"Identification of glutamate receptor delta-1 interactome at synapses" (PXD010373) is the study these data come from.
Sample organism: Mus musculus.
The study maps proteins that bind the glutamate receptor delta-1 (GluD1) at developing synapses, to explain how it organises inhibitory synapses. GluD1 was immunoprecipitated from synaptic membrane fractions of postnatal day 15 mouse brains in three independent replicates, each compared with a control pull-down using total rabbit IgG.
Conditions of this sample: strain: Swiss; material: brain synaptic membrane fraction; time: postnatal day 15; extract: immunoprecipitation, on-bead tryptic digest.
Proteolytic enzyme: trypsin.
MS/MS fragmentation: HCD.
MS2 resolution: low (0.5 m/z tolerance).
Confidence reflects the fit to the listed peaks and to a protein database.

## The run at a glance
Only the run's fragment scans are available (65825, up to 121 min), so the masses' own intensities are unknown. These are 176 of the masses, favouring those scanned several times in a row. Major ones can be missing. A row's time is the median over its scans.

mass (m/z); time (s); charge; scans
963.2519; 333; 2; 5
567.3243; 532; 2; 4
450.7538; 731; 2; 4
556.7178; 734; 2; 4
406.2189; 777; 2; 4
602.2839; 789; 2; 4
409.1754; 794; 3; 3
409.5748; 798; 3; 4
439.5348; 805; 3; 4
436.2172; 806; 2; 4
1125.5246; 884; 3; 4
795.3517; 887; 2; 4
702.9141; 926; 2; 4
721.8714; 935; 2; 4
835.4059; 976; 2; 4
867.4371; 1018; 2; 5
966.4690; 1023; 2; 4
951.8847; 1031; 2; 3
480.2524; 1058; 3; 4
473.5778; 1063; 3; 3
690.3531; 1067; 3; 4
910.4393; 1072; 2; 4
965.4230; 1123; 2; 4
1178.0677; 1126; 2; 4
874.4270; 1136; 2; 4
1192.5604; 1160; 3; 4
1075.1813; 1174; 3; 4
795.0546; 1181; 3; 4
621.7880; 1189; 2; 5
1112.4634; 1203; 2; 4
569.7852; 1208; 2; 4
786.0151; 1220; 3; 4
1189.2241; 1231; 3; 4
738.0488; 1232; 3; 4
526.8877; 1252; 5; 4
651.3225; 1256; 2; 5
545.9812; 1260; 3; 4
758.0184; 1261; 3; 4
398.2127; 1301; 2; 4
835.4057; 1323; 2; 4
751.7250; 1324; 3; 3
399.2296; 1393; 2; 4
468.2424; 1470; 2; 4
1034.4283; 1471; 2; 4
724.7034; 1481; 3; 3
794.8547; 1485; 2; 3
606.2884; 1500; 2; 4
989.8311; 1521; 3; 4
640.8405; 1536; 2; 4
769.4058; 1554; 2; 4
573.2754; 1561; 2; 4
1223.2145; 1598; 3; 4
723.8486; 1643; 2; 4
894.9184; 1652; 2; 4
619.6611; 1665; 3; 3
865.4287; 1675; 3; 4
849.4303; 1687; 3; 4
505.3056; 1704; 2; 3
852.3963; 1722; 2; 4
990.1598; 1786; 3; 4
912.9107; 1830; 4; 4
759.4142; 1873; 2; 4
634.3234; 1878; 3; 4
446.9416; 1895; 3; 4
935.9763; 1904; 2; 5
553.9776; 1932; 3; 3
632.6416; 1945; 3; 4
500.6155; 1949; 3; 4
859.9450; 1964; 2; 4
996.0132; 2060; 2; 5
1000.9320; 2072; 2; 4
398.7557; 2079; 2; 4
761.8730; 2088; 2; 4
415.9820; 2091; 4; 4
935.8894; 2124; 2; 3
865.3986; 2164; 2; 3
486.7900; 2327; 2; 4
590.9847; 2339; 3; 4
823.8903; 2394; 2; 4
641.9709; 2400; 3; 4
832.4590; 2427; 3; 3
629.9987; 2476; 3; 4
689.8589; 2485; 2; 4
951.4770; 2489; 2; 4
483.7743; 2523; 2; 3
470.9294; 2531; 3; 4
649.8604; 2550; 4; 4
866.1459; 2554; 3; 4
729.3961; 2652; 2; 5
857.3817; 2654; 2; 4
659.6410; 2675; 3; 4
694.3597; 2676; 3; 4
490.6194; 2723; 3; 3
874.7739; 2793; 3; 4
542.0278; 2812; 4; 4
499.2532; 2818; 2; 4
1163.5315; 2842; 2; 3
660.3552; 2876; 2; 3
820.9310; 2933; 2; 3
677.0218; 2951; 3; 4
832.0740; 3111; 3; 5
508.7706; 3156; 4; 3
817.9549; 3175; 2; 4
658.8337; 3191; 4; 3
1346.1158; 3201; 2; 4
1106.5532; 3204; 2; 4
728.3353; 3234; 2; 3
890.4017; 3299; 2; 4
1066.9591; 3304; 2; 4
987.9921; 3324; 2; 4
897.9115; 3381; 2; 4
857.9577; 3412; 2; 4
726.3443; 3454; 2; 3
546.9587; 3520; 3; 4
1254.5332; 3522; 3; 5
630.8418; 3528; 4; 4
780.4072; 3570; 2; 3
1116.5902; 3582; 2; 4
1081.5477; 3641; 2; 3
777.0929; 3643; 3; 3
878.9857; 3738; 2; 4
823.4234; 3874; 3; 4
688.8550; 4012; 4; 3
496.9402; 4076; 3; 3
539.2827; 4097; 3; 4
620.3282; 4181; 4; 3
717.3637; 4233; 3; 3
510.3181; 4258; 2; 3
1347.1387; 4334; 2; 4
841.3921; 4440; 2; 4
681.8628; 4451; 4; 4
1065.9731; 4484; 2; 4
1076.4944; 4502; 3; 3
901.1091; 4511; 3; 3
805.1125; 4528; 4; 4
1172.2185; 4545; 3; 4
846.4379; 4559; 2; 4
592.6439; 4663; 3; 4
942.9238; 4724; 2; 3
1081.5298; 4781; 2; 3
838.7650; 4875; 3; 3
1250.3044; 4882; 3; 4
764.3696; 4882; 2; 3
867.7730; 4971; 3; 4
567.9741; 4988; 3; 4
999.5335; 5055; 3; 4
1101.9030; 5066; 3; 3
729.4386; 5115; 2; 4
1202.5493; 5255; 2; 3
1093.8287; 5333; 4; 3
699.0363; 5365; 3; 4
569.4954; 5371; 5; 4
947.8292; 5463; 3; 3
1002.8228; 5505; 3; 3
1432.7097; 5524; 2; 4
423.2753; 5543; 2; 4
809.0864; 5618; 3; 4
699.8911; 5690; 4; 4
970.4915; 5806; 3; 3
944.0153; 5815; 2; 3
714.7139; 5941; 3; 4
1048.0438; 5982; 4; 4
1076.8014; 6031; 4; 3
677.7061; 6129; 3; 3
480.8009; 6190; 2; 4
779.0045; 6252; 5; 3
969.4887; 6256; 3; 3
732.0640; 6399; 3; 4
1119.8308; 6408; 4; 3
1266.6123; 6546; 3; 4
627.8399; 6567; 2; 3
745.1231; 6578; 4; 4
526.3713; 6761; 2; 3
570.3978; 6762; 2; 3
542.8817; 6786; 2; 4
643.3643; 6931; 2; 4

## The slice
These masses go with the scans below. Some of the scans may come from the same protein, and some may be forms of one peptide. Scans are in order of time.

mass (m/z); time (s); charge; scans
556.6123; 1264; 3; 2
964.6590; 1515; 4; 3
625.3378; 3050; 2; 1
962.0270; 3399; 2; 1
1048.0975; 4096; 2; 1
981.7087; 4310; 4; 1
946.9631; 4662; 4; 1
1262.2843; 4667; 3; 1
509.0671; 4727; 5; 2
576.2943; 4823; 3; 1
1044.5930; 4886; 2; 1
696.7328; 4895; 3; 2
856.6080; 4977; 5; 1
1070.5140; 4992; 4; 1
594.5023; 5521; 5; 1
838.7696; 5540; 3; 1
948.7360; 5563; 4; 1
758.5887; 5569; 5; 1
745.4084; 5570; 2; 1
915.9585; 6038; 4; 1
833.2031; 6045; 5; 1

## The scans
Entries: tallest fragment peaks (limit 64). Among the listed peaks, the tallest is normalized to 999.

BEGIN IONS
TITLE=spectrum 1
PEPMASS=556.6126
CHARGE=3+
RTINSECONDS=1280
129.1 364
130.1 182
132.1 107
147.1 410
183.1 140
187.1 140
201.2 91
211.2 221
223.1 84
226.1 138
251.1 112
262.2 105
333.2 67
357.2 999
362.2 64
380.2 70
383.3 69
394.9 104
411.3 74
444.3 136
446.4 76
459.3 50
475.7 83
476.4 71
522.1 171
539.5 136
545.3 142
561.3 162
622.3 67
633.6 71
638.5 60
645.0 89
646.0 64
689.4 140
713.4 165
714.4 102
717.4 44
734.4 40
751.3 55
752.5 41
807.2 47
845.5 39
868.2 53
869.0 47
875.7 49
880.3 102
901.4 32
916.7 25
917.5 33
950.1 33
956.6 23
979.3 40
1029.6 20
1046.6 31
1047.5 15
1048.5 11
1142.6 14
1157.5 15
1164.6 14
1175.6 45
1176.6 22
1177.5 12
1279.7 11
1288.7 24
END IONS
Proposed sequence: NQHLEEEVKDLADK (prob. 99%)
Annotation: y1-H2O 129.1, y1 147.1, b2-NH3 226.1, y2 262.2, y3 333.2, b3-H2O 362.2, b3 380.2, y7++ 394.9, y4 446.4, y8++ 459.3, b9-H2O++ 545.3, y5 561.3, b5 622.3, y11++ 645.0, y6 689.4, y12++ 713.4, b6 751.3, b7 880.3, y8 917.5, b8 979.3, y9-NH3 1029.6, y9 1046.6, y9 isotope 1047.5, y10 1175.6, y10 isotope 1176.6, y11 1288.7

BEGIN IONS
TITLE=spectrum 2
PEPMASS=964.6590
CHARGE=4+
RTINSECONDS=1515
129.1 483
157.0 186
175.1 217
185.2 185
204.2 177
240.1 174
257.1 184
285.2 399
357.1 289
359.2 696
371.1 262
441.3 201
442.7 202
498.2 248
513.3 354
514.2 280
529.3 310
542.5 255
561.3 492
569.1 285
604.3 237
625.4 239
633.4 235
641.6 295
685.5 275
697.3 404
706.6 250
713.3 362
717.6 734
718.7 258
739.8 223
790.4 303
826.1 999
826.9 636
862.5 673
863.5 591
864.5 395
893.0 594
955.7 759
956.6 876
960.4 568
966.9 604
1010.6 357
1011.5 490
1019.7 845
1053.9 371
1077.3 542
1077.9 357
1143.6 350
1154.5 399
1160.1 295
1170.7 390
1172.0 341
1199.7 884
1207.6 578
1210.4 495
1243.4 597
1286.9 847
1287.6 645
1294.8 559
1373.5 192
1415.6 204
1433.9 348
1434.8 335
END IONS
Proposed sequence: RQPMPSPSEGSLSSGGM(ox)DQGSDAPARDYDGEDSDSPR via the M+1 peak (prob. 90%); else RQPM(ox)PSPSEGSLSSGGMDQGSDAPARDYDGEDSDSPR via the M+1 peak (prob. 10%)
Annotation for the leading candidate: a1 129.1, y1-H2O 157.0, y1 175.1, a2 or b4++ 257.1, b2 285.2, y3 359.2, b8++ 441.3, b4 513.3, y5 561.3, b12-H2O++ 625.4, b6 697.3, y12++ 706.6, y14++ 790.4, y8 862.5, y18++ 955.7, b9 1010.6, y19++ 1019.7, y20++ 1077.3, b11 1154.5, y23++ 1207.6, y25++ 1294.8

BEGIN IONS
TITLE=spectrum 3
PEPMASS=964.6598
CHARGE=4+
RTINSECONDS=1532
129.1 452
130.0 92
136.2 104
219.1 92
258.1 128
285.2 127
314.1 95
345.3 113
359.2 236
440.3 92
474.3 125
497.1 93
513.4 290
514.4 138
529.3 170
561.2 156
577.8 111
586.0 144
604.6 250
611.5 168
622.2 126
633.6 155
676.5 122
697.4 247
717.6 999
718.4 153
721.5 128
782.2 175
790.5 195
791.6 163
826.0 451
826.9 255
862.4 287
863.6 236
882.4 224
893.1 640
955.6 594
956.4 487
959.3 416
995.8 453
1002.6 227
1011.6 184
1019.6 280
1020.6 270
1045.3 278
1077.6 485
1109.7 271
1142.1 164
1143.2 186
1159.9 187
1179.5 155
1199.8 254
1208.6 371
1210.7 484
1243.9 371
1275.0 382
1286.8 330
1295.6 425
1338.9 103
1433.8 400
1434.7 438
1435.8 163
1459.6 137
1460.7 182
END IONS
Proposed sequence: RQPMPSPSEGSLSSGGM(ox)DQGSDAPARDYDGEDSDSPR via the M+1 peak (prob. 85%); else RQPM(ox)PSPSEGSLSSGGMDQGSDAPARDYDGEDSDSPR via the M+1 peak (prob. 15%)
Annotation for the leading candidate: a1 129.1, imm. Y 136.2, b2 285.2, y3 359.2, y4 474.3, b4 513.4, y5 561.2, b11++ 577.8, y6 676.5, b6 697.4, b14++ 721.5, y14++ 790.5, y15++ 826.0, y8 862.4, y18++ 955.6, y19++ 1019.6, b21++ 1045.3

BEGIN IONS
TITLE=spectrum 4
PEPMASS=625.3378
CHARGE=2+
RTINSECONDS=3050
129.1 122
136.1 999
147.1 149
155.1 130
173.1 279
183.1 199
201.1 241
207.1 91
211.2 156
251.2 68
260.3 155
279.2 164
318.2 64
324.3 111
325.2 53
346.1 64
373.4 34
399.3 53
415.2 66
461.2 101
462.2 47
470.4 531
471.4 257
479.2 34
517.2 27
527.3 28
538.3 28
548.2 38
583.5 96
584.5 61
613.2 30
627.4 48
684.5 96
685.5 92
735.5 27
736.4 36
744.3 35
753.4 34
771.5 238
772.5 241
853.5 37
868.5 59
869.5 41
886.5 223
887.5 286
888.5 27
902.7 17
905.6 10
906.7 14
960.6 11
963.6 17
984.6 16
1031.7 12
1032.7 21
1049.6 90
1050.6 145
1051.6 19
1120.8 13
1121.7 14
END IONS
Proposed sequence: EAYDSTLPLIK (prob. 99%)
Annotation: y1-H2O 129.1, imm. Y 136.1, y1 147.1, a2 173.1, b2-H2O 183.1, b2 201.1, y2 260.3, b3-H2O 346.1, y3 373.4, b4-H2O 461.2, y4 470.4, b4 479.2, a5 538.3, b5-H2O 548.2, y5 583.5, y6 684.5, y7 771.5, y8-H2O 868.5, y8 886.5, y9-H2O 1031.7, y9-NH3 1032.7, y9 1049.6

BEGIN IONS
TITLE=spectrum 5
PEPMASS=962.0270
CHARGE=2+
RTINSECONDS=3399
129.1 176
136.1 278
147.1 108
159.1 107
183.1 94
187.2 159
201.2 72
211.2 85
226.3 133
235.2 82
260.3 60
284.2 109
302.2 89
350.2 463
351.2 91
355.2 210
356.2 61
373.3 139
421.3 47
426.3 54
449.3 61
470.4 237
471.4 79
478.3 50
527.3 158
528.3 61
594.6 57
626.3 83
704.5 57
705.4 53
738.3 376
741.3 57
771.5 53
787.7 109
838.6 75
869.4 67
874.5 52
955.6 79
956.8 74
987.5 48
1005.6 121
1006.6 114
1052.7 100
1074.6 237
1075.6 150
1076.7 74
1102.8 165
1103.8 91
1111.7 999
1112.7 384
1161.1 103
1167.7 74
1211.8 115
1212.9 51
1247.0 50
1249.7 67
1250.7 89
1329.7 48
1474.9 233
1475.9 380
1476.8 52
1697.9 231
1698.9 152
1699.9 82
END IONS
Relative to scan 4, the neutral mass is about 673.38 Da heavier. Shared peaks include that scan's y1, y2, y3, y4 and y7. Moved by the same mass: that scan's b2 to 874.5 (b8 here).
Proposed sequence: SVYVPKEAYDSTLPLIK (prob. 99%)
Annotation: y1-H2O 129.1, imm. Y 136.1, y1 147.1, a2 159.1, b2 187.2, y2 260.3, b3 350.2, b3 isotope 351.2, y3 373.3, a4 421.3, b4 449.3, y4 470.4, y4 isotope 471.4, y13++ 738.3, y7 771.5, y14++ 787.7, b8 874.5, y11 1249.7, y13 1474.9

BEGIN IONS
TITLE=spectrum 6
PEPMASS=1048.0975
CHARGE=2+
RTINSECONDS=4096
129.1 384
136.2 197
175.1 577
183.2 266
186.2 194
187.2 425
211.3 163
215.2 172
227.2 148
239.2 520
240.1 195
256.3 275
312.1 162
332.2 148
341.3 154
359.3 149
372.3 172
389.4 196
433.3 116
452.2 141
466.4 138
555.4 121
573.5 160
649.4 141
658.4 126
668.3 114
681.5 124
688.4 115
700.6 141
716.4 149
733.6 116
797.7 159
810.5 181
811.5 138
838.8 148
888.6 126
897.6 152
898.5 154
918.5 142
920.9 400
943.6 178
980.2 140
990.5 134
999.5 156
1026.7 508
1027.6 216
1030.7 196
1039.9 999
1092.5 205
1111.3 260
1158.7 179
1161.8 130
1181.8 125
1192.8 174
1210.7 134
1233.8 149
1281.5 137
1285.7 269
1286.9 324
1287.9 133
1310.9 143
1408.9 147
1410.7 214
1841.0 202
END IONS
Proposed sequence: VRPLNTEGSLNLLGLETIR (prob. 90%)
Annotation: y1 175.1, b2-NH3 239.2, b2 256.3, y3-NH3 372.3, y3 389.4, b4 466.4, b6 681.5, y6 688.4, b7 810.5, y8-NH3 897.6, y17++ 920.9, precursor-NH3++ 1039.9, b11 1181.8, y11-H2O 1210.7, y12 1285.7

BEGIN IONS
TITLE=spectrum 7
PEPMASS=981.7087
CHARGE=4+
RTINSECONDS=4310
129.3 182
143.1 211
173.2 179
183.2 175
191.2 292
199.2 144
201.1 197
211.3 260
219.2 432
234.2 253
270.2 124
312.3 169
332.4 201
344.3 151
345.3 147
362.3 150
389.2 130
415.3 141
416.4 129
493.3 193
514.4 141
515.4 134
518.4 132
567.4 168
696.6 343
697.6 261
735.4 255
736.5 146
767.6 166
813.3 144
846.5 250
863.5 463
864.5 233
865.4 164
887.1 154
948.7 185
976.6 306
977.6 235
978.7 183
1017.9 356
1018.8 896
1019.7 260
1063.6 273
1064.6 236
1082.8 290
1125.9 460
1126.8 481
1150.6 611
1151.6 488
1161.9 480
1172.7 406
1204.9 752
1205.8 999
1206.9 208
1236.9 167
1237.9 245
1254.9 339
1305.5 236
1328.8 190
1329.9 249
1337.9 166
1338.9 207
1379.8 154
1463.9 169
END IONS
Proposed sequence: SMIGEPTNFVHTAHVGSGDLFSGMNSVSSIQNQMQSK via the M+1 peak (prob. 70%); else SMIGEPTN(deam)FVHTAHVGSGDLFSGMNSVSSIQNQMQSK (prob. 10%)
Annotation for the leading candidate: a2 191.2, b2-H2O 201.1, b2 219.2, y2 234.2, b3 332.4, y3-H2O 344.3, y3 362.3, b4 389.2, y4 493.3, y6 735.4, y6 isotope 736.5, b8-NH3 813.3, y7 863.5, y7 isotope 864.5, y8 976.6, y8 isotope 977.6, y9 1063.6, y10 1150.6, y25++ 1305.5, b26-H2O++ 1328.8, b26++ 1337.9

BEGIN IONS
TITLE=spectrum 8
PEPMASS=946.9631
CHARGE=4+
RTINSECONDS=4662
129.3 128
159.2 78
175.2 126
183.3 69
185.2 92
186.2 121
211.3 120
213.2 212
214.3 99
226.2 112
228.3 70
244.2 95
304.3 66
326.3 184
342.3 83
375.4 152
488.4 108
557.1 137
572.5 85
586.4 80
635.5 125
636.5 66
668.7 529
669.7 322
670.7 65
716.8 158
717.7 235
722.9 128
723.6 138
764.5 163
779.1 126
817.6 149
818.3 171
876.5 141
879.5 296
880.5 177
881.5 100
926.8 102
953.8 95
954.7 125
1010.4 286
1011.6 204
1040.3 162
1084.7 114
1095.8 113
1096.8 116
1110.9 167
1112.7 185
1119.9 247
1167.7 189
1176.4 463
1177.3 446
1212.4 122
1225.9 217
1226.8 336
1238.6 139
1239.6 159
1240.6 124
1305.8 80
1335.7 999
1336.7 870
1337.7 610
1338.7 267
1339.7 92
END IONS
Proposed sequence: VNKEDTSPKLPPLNSETGGNSANVPDLMDEFIAER (prob. 99%)
Annotation: y1 175.2, a2 186.2, y2 304.3, b3 342.3, y3 375.4, y4 488.4, b10++ 557.1, b5 586.4, y5 635.5, y5 isotope 636.5, y11++ 668.7, b21+++ 722.9, y6 764.5, b24+++ 817.6, y7 879.5, y7 isotope 880.5, b18++ 954.7, y8 1010.4, y8 isotope 1011.6, b20++ 1040.3, b10 1112.7, b23++ 1176.4, b24++ 1225.9, y10 1238.6, y11 1335.7, y11 isotope 1336.7

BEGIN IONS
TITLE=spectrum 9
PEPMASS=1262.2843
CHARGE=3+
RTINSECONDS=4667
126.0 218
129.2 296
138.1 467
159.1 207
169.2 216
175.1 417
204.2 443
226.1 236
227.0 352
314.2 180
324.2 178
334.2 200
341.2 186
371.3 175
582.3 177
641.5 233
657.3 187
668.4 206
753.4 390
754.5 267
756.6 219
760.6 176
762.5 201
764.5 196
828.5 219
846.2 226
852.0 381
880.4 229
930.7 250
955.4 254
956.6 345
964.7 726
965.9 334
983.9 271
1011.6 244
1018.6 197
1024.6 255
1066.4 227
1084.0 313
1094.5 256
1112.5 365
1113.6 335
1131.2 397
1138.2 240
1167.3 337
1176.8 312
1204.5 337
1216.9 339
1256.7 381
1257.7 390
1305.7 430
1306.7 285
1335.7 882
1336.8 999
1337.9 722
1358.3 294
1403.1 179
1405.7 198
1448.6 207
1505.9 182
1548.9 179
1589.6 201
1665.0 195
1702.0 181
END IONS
The same neutral mass as scan 8, in a different charge state and at about the same time. The peaks in common include scan 8's b10, y1, y6, y11 and y11++.
Proposed sequence: VNKEDTSPKLPPLNSETGGNSANVPDLMDEFIAER (prob. 90%)
Annotation: y1 175.1, a3 314.2, b3-H2O 324.2, y11++ 668.4, y6 764.5, y17-H2O++ 930.7, y19++ 1018.6, b21++ 1084.0, b10-H2O 1094.5, b10 1112.5, b23-H2O++ 1167.3, b34+++ 1204.5, y11 1335.7, a14 or y28++ 1505.9, y13 1548.9

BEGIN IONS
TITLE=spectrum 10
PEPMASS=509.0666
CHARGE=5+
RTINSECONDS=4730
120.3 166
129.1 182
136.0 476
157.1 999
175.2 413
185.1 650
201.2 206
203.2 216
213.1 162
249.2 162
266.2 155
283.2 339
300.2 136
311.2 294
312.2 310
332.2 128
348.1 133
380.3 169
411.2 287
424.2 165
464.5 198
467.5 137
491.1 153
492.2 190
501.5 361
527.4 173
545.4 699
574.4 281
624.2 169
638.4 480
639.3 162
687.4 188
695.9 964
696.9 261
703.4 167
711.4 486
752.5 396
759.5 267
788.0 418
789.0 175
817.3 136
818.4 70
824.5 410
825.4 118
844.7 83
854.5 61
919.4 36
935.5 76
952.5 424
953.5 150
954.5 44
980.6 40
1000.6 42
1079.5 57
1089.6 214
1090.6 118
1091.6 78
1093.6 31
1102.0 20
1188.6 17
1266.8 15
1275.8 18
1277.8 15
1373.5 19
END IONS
Proposed sequence: FYLAEMVIAIDSVHQLHYVHR (prob. 99%)
Annotation: imm. Y 136.0, y1-H2O or y2++ 157.1, y1 175.2, a2 283.2, b2 311.2, y2 312.2, y3 411.2, b3 424.2, y11+++ 464.5, y8++ 545.4, y4 574.4, b5 624.2, y10++ 638.4, y11++ 695.9, y5 711.4, y12++ 752.5, y13++ 788.0, y6 824.5, y6 isotope 825.4, y14++ 844.7, b7 854.5, y7-NH3 935.5, y7 952.5, y7 isotope 953.5, y8 1089.6, y8 isotope 1090.6, y9 1188.6, y10 1275.8

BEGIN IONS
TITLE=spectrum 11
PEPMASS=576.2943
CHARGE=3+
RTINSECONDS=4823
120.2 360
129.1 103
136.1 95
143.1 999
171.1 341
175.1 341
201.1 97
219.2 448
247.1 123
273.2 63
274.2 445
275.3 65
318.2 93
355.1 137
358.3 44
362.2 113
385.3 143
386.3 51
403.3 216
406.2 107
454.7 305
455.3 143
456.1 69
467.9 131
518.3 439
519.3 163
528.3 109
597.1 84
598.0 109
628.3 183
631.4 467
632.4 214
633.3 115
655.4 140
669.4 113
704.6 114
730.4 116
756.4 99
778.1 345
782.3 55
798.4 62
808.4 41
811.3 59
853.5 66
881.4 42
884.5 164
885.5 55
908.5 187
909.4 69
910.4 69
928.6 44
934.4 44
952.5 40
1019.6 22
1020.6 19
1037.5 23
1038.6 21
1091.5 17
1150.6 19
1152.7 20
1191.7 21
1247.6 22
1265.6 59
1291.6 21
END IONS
Proposed sequence: (ac)-MHLEEEVKDLADKK (prob. 85%)
Annotation: y1-H2O 129.1, y7+++ 273.2, b9+++ 385.3, b3-H2O or b6++ 406.2, b7++ 456.1, b11++ 669.4, b6 811.3, b7 910.4

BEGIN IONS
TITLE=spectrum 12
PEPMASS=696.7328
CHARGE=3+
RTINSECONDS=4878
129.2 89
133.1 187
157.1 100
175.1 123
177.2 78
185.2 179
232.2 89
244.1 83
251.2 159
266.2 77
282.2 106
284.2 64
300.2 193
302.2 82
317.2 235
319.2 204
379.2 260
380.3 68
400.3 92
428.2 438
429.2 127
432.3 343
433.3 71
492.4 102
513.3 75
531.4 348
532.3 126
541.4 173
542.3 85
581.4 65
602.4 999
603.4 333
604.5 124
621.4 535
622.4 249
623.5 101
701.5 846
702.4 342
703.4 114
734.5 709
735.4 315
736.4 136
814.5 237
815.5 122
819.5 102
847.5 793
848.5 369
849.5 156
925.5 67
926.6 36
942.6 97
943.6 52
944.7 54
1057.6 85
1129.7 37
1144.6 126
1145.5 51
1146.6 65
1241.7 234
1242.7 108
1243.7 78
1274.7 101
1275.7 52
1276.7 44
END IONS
Proposed sequence: IHQIELIPSDQLVAVISGR (prob. 99%)
Annotation: y1-H2O 157.1, y1 175.1, y2 232.2, b2 251.2, y5++ 266.2, y3-NH3 or y6++ 302.2, y3 319.2, b3 379.2, b3 isotope 380.3, y4 432.3, y4 isotope 433.3, b4 492.4, y5-H2O 513.3, y5 531.4, y5 isotope 532.3, y6 602.4, y6 isotope 603.4, b5 or y12++ 621.4, y7 701.5, y7 isotope 702.4, b6 or y14++ 734.5, y8 814.5, y8 isotope 815.5, a7 819.5, b7 847.5, b7 isotope 848.5, y9-NH3 925.5, y9 942.6, y9 isotope 943.6, b8 944.7, y10 1057.6, b10-NH3 1129.7, y11 1144.6, y11 isotope 1145.5, b10 1146.6, y12 1241.7, y12 isotope 1242.7, b11 1274.7, b11 isotope 1275.7

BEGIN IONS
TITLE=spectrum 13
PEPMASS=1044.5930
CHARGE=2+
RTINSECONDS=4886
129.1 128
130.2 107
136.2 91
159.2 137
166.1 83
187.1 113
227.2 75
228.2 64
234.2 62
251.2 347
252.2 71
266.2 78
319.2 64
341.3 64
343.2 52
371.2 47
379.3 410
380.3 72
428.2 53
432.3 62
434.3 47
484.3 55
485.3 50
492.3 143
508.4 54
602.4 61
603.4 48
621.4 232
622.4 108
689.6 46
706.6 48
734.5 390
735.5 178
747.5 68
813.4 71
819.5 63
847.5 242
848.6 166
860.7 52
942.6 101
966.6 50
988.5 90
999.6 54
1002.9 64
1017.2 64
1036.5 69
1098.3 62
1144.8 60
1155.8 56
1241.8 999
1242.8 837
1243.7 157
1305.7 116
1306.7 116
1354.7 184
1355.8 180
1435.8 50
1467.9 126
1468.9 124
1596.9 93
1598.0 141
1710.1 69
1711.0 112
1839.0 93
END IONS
The same neutral mass as scan 12, at another charge and at about the same time. Recurring here: scan 12's b4, b7, y3, y4, y6, y9, y11 and y12.
Proposed sequence: IHQIELIPSDQLVAVISGR (prob. 99%)
Annotation: b2-NH3 234.2, b2 251.2, y3 319.2, b3 379.3, b3 isotope 380.3, y4 432.3, b4 492.3, y6 602.4, b5 621.4, b5 isotope 622.4, b6 734.5, b6 isotope 735.5, a7 819.5, b7 847.5, b7 isotope 848.6, y9 942.6, y18++ 988.5, y11 1144.8, y12 1241.8, y12 isotope 1242.8, y13 1354.7, y13 isotope 1355.8, y14 1467.9, y15 1596.9, y16 1710.1, b17-H2O 1839.0

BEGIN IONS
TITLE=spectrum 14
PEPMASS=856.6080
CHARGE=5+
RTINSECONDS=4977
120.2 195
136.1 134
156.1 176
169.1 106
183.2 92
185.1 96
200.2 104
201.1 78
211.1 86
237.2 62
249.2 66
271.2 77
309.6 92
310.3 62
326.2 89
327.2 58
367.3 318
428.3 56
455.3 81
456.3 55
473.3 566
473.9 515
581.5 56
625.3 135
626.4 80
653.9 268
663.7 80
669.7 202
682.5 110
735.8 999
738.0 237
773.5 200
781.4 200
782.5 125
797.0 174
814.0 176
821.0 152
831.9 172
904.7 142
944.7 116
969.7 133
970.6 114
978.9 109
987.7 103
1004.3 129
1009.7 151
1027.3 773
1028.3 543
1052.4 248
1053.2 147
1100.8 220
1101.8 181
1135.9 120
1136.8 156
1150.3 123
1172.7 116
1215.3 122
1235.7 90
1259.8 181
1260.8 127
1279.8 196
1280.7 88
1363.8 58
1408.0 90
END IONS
Proposed sequence: YLQTIVQ(deam)HHLEPTTFEDFAAQVFSPAPYHHFPADADH via the M+1 peak (prob. 65%); else YLQ(deam)TIVQHHLEPTTFEDFAAQVFSPAPYHHFPADADH via the M+1 peak (prob. 15%); else YLQTIVQHHLEPTTFEDFAAQVFSPAPYHHFPADADH via the M+2 peak (prob. 5%)
Annotation for the leading candidate: imm. F 120.2, y1 156.1, a2 249.2, y2 271.2, b5++ 310.3, y8++ 455.3, y6 625.3, y11++ 653.9, y18+++ 669.7, b11++ 682.5, y13++ 738.0, b13++ or y14++ 781.4, b14++ 831.9, y18++ 1004.3, b17++ 1027.3, b19++ 1136.8, b11 1363.8

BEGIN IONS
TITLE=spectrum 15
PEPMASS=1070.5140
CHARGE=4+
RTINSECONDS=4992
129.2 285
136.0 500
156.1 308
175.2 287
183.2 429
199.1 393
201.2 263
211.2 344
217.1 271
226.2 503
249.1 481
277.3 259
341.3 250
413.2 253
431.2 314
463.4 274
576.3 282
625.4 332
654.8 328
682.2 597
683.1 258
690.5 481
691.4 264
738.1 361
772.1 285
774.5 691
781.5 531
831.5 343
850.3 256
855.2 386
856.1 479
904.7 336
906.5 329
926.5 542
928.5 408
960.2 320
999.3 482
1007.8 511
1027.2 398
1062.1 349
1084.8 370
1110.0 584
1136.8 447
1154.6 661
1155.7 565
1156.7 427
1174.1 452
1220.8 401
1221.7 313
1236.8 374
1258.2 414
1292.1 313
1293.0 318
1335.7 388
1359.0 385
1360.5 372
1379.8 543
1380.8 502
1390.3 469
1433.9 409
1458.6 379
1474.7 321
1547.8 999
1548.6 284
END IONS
Proposed sequence: YLQTIVQHHLEPTTFEDFAAQVFSPAPYHHFPADADH via the M+2 peak (prob. 85%)
Annotation: imm. Y 136.0, y1 156.1, a2 249.1, b2 277.3, y6 625.4, y7 772.1, b14++ 831.5, y24+++ or b23+++ 906.5, b17++ 1027.2, y33+++ 1258.2, y24++ or b23++ 1359.0, y26++ 1458.6, y13 1474.7

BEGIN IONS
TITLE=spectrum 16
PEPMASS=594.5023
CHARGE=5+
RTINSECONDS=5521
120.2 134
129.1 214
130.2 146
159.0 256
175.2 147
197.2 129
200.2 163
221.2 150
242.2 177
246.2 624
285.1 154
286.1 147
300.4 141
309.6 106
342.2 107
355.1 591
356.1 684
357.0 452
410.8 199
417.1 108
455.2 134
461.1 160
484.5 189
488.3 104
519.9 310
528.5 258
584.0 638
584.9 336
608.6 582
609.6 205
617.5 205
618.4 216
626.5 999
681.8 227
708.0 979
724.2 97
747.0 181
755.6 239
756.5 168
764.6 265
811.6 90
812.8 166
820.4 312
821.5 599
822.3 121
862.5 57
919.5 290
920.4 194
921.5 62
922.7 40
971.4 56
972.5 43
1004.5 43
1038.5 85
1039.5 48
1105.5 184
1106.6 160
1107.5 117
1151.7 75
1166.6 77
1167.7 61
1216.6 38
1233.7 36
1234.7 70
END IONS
Proposed sequence: KESVAHWEAQITEIIQWVSDEKDAR (prob. 99%)
Annotation: imm. W 159.0, y1 175.2, y2 246.2, y5++ 309.6, y7++ or b7-H2O++ 410.8, b12+++ 461.1, b8++ 484.5, b9++ 519.9, b10++ 584.0, y10++ 617.5, y5 618.4, b12-H2O++ 681.8, b13++ 755.6, y7 820.4, y8 919.5, y8 isotope 920.4, b9 1038.5, b9 isotope 1039.5, y9 1105.5, y9 isotope 1106.6, b10 1166.6, b10 isotope 1167.7, y10-NH3 1216.6, y10 1233.7

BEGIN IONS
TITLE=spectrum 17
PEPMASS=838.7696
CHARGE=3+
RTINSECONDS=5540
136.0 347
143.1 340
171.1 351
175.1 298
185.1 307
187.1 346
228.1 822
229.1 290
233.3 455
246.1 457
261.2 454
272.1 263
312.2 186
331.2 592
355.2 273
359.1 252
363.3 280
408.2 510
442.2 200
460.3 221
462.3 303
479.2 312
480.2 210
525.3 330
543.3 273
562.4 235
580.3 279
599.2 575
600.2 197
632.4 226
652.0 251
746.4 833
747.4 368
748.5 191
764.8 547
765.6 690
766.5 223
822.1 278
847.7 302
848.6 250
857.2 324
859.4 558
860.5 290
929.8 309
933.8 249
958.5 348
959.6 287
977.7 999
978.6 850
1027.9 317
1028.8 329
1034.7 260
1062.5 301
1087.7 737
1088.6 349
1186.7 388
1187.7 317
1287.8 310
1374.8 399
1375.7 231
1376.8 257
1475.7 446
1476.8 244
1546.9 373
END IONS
Proposed sequence: STGLTTPYFATSTVEVIFHVSTR (prob. 99%)
Annotation: imm. Y 136.0, b2-H2O 171.1, y1 175.1, b3-H2O 228.1, b3 246.1, b4 359.1, y3 363.3, b5-H2O 442.2, b5 460.3, y4 462.3, b6-H2O 543.3, y5 599.2, y5 isotope 600.2, y17+++ 652.0, y6 746.4, y6 isotope 747.4, y15++ 847.7, y7 859.4, y7 isotope 860.5, y8 958.5, y17++ 977.7, y18++ 1027.9, y9 1087.7, y9 isotope 1088.6, y10 1186.7, y10 isotope 1187.7, y11 1287.8, y12 1374.8, y12 isotope 1375.7, y13 1475.7, y13 isotope 1476.8, y14 1546.9

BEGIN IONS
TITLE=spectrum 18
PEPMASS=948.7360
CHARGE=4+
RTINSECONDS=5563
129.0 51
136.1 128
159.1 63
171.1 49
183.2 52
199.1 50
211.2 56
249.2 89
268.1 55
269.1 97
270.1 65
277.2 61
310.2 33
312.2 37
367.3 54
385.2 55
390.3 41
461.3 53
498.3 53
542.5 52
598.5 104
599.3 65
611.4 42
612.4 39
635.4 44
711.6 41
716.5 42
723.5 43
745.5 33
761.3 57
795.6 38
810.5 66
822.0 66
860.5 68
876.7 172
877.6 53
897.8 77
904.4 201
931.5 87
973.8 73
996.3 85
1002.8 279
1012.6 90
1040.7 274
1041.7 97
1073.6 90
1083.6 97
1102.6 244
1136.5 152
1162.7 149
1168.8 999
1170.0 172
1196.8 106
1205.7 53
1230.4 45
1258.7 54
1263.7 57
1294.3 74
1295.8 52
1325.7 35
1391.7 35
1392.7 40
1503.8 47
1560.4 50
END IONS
Proposed sequence: ASQPTSVISQVIDMRDEEFSVSSVLASDVIHASRK via the M+3 peak (prob. 95%)
Annotation: b2 159.1, b3-H2O 269.1, b4-NH3 367.3, y3 390.3, y4 461.3, y10++ 542.5, y5 598.5, y6 711.6, y7 810.5, y27+++ 1002.8, y9 1012.6, y29+++ 1073.6, y10 1083.6, y11 1196.8, y12 1295.8

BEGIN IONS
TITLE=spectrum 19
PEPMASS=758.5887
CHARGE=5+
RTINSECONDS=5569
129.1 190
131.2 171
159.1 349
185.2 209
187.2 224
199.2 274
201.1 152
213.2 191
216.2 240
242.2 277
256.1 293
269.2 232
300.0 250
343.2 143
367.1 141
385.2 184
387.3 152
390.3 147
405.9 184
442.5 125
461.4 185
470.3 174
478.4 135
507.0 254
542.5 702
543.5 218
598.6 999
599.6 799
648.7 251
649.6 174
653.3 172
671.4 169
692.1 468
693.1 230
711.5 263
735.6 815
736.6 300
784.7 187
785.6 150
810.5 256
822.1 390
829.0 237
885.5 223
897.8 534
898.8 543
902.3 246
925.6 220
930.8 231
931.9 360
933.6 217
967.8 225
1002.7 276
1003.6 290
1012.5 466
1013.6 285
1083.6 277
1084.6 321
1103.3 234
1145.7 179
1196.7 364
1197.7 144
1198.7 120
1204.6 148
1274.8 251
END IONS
Proposed sequence: ASQPTSVISQVIDMRDEEFSVSSVLASDVIHASRK (prob. 99%)
Annotation: y1-H2O 129.1, a2 131.2, b2 159.1, b3-H2O 269.2, y3 390.3, y7++ 405.9, y4 461.4, y9++ 507.0, y10++ 542.5, b7-H2O 653.3, b7 671.4, y13++ 692.1, y6 711.5, y14++ 735.6, y7 810.5, y22+++ 822.1, y24+++ 897.8, y17++ 902.3, y8 925.6, y25+++ 930.8, y27+++ 1002.7, y9 1012.5, y9 isotope 1013.6, y10 1083.6, y11 1196.7, y11 isotope 1197.7, b22++ 1204.6

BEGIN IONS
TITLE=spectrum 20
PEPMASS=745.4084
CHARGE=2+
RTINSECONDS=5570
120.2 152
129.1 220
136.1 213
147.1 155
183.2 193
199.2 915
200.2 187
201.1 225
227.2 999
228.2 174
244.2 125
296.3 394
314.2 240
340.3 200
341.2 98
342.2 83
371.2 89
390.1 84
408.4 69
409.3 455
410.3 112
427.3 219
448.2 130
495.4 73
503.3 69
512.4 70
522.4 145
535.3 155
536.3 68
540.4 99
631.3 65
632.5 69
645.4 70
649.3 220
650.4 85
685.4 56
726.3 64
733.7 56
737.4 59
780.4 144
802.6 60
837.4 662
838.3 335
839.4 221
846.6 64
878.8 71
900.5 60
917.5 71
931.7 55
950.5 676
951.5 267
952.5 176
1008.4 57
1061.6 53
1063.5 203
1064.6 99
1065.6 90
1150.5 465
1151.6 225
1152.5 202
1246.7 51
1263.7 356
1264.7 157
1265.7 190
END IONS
Proposed sequence: LLLSILGMNSWDK (prob. 99%)
Annotation: y1-H2O 129.1, y1 147.1, a2 199.2, b2 227.2, y2-H2O 244.2, b3 340.3, b4-H2O 409.3, b4-H2O isotope 410.3, b4 427.3, y3 448.2, a5 512.4, b5-H2O 522.4, y4 535.3, y4 isotope 536.3, b5 540.4, y5-H2O 631.3, y11++ 632.5, y5 649.3, y5 isotope 650.4, y6 780.4, y7 837.4, y7 isotope 838.3, y8 950.5, y8 isotope 951.5, y9 1063.5, y9 isotope 1064.6, y10 1150.5, y10 isotope 1151.6, y11-NH3 1246.7, y11 1263.7, y11 isotope 1264.7

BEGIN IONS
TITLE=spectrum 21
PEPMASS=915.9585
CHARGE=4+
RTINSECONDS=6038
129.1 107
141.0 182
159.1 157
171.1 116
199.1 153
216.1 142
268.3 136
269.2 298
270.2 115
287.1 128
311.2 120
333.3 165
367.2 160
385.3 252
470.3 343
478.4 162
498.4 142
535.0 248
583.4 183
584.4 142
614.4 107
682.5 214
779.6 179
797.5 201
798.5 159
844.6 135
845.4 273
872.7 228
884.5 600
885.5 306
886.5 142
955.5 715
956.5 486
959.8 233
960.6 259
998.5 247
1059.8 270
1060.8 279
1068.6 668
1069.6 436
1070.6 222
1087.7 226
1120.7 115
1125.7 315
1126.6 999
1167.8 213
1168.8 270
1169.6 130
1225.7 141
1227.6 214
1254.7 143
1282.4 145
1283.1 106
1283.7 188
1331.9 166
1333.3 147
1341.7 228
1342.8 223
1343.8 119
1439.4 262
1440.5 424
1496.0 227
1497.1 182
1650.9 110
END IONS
Relative to scan 19, this peptide measures about 128.10 Da lighter. The peaks in common include scan 19's b2. Moved by the same mass: scan 19's y4 to 333.3 (y3 here), y6 to 583.4 (y5 here), y7 to 682.5 (y6 here), y8 to 797.5 (y7 here), y9 to 884.5 (y8 here).
Proposed sequence: ASQPTSVISQVIDMRDEEFSVSSVLASDVIHASR (prob. 99%)
Annotation: b2-H2O 141.0, b2 159.1, b3-H2O 269.2, b3 287.1, y3 333.3, b4-NH3 367.2, y4 470.3, y9++ 478.4, y10++ 535.0, y5 583.4, y6 682.5, y7 797.5, y8 884.5, y8 isotope 885.5, y9 955.5, y9 isotope 956.5, y29+++ 1059.8, y10 1068.6, y10 isotope 1069.6, y31+++ 1125.7, y22++ 1225.7, y12 1254.7, y23++ 1282.4, y24++ 1331.9, y13 1341.7, y13 isotope 1342.8, y26++ 1439.4, y27++ 1496.0

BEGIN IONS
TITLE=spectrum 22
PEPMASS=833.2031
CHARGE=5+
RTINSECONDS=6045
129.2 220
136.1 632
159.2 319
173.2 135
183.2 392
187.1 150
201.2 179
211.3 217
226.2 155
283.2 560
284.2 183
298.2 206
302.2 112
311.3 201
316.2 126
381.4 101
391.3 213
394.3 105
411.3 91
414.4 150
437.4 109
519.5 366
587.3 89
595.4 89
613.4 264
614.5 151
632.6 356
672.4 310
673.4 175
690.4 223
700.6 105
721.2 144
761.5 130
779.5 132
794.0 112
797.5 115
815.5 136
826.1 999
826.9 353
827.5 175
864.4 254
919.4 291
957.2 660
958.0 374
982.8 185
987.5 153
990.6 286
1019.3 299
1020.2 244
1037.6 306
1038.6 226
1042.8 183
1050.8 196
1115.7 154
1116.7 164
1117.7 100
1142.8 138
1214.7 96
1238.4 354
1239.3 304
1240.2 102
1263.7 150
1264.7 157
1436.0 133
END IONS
Proposed sequence: YFPISLSDLASVDYDPFMHLESLKEPEPLHSPDSER via the M+1 peak (prob. 90%)
Annotation: imm. Y 136.1, a2 283.2, y5++ 302.2, b2 311.3, y3 391.3, y7++ 414.4, y9++ 519.5, y11++ 632.6, y6 690.4, y21+++ 826.1, y7 827.5, y22+++ 864.4, y24+++ 957.2, y9 1037.6, y9 isotope 1038.6, y18++ 1050.8, y32+++ 1214.7, y21++ 1238.4, y11 1263.7, b22++ 1264.7

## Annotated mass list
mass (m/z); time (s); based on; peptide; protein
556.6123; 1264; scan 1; NQHLEEEVKDLADK; Cdc42bpa
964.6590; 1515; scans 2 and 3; RQPMPSPSEGSLSSGGM(ox)DQGSDAPARDYDGEDSDSPR via the M+1 peak (site uncertain); Cdc42bpa
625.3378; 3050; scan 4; EAYDSTLPLIK; Cdc42bpa
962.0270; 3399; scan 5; SVYVPKEAYDSTLPLIK; Cdc42bpa
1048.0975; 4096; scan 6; VRPLNTEGSLNLLGLETIR; Cdc42bpa
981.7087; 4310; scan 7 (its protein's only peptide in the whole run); SMIGEPTNFVHTAHVGSGDLFSGMNSVSSIQNQMQSK via the M+1 peak (uncertain); Cdc42se2, if the peptide is right (rests on one peptide)
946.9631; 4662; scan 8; VNKEDTSPKLPPLNSETGGNSANVPDLMDEFIAER; Ralgapa1
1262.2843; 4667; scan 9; VNKEDTSPKLPPLNSETGGNSANVPDLMDEFIAER; Ralgapa1
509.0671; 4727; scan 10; FYLAEMVIAIDSVHQLHYVHR; Cdc42bpa
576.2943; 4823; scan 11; (ac)-MHLEEEVKDLADKK; a variant or close relative of Cdc42bpa
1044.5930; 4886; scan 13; IHQIELIPSDQLVAVISGR; Cdc42bpa
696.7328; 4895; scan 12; IHQIELIPSDQLVAVISGR; Cdc42bpa
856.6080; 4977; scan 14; YLQTIVQ(deam)HHLEPTTFEDFAAQVFSPAPYHHFPADADH via the M+1 peak (uncertain); Ralgapa1
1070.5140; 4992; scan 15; YLQTIVQHHLEPTTFEDFAAQVFSPAPYHHFPADADH via the M+2 peak; Ralgapa1
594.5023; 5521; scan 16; KESVAHWEAQITEIIQWVSDEKDAR; Cdc42bpa
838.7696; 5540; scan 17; STGLTTPYFATSTVEVIFHVSTR; Ralgapa1
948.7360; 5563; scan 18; ASQPTSVISQVIDMRDEEFSVSSVLASDVIHASRK via the M+3 peak; Cdc42bpa
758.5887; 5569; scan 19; ASQPTSVISQVIDMRDEEFSVSSVLASDVIHASRK; Cdc42bpa
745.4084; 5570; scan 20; LLLSILGMNSWDK; Ralgapa1
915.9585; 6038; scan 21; ASQPTSVISQVIDMRDEEFSVSSVLASDVIHASR; Cdc42bpa
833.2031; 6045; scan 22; YFPISLSDLASVDYDPFMHLESLKEPEPLHSPDSER via the M+1 peak; Ralgapa1

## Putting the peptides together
- Scans 1, 2, 3, 4, 5, 6, 10, 11, 12, 13, 16, 18, 19 and 21: 11 peptides of Serine/threonine-protein kinase MRCK alpha (Cdc42bpa, Q3UU96) or of its close relatives.
- Scans 8, 9, 14, 15, 17, 20 and 22: 5 peptides of Ral GTPase-activating protein subunit alpha-1 (Ralgapa1, Q6GYP7). These scans cover residues 811-845, 1447-1482, 1766-1778, 1862-1884 and 1999-2035 of its 2035 residues.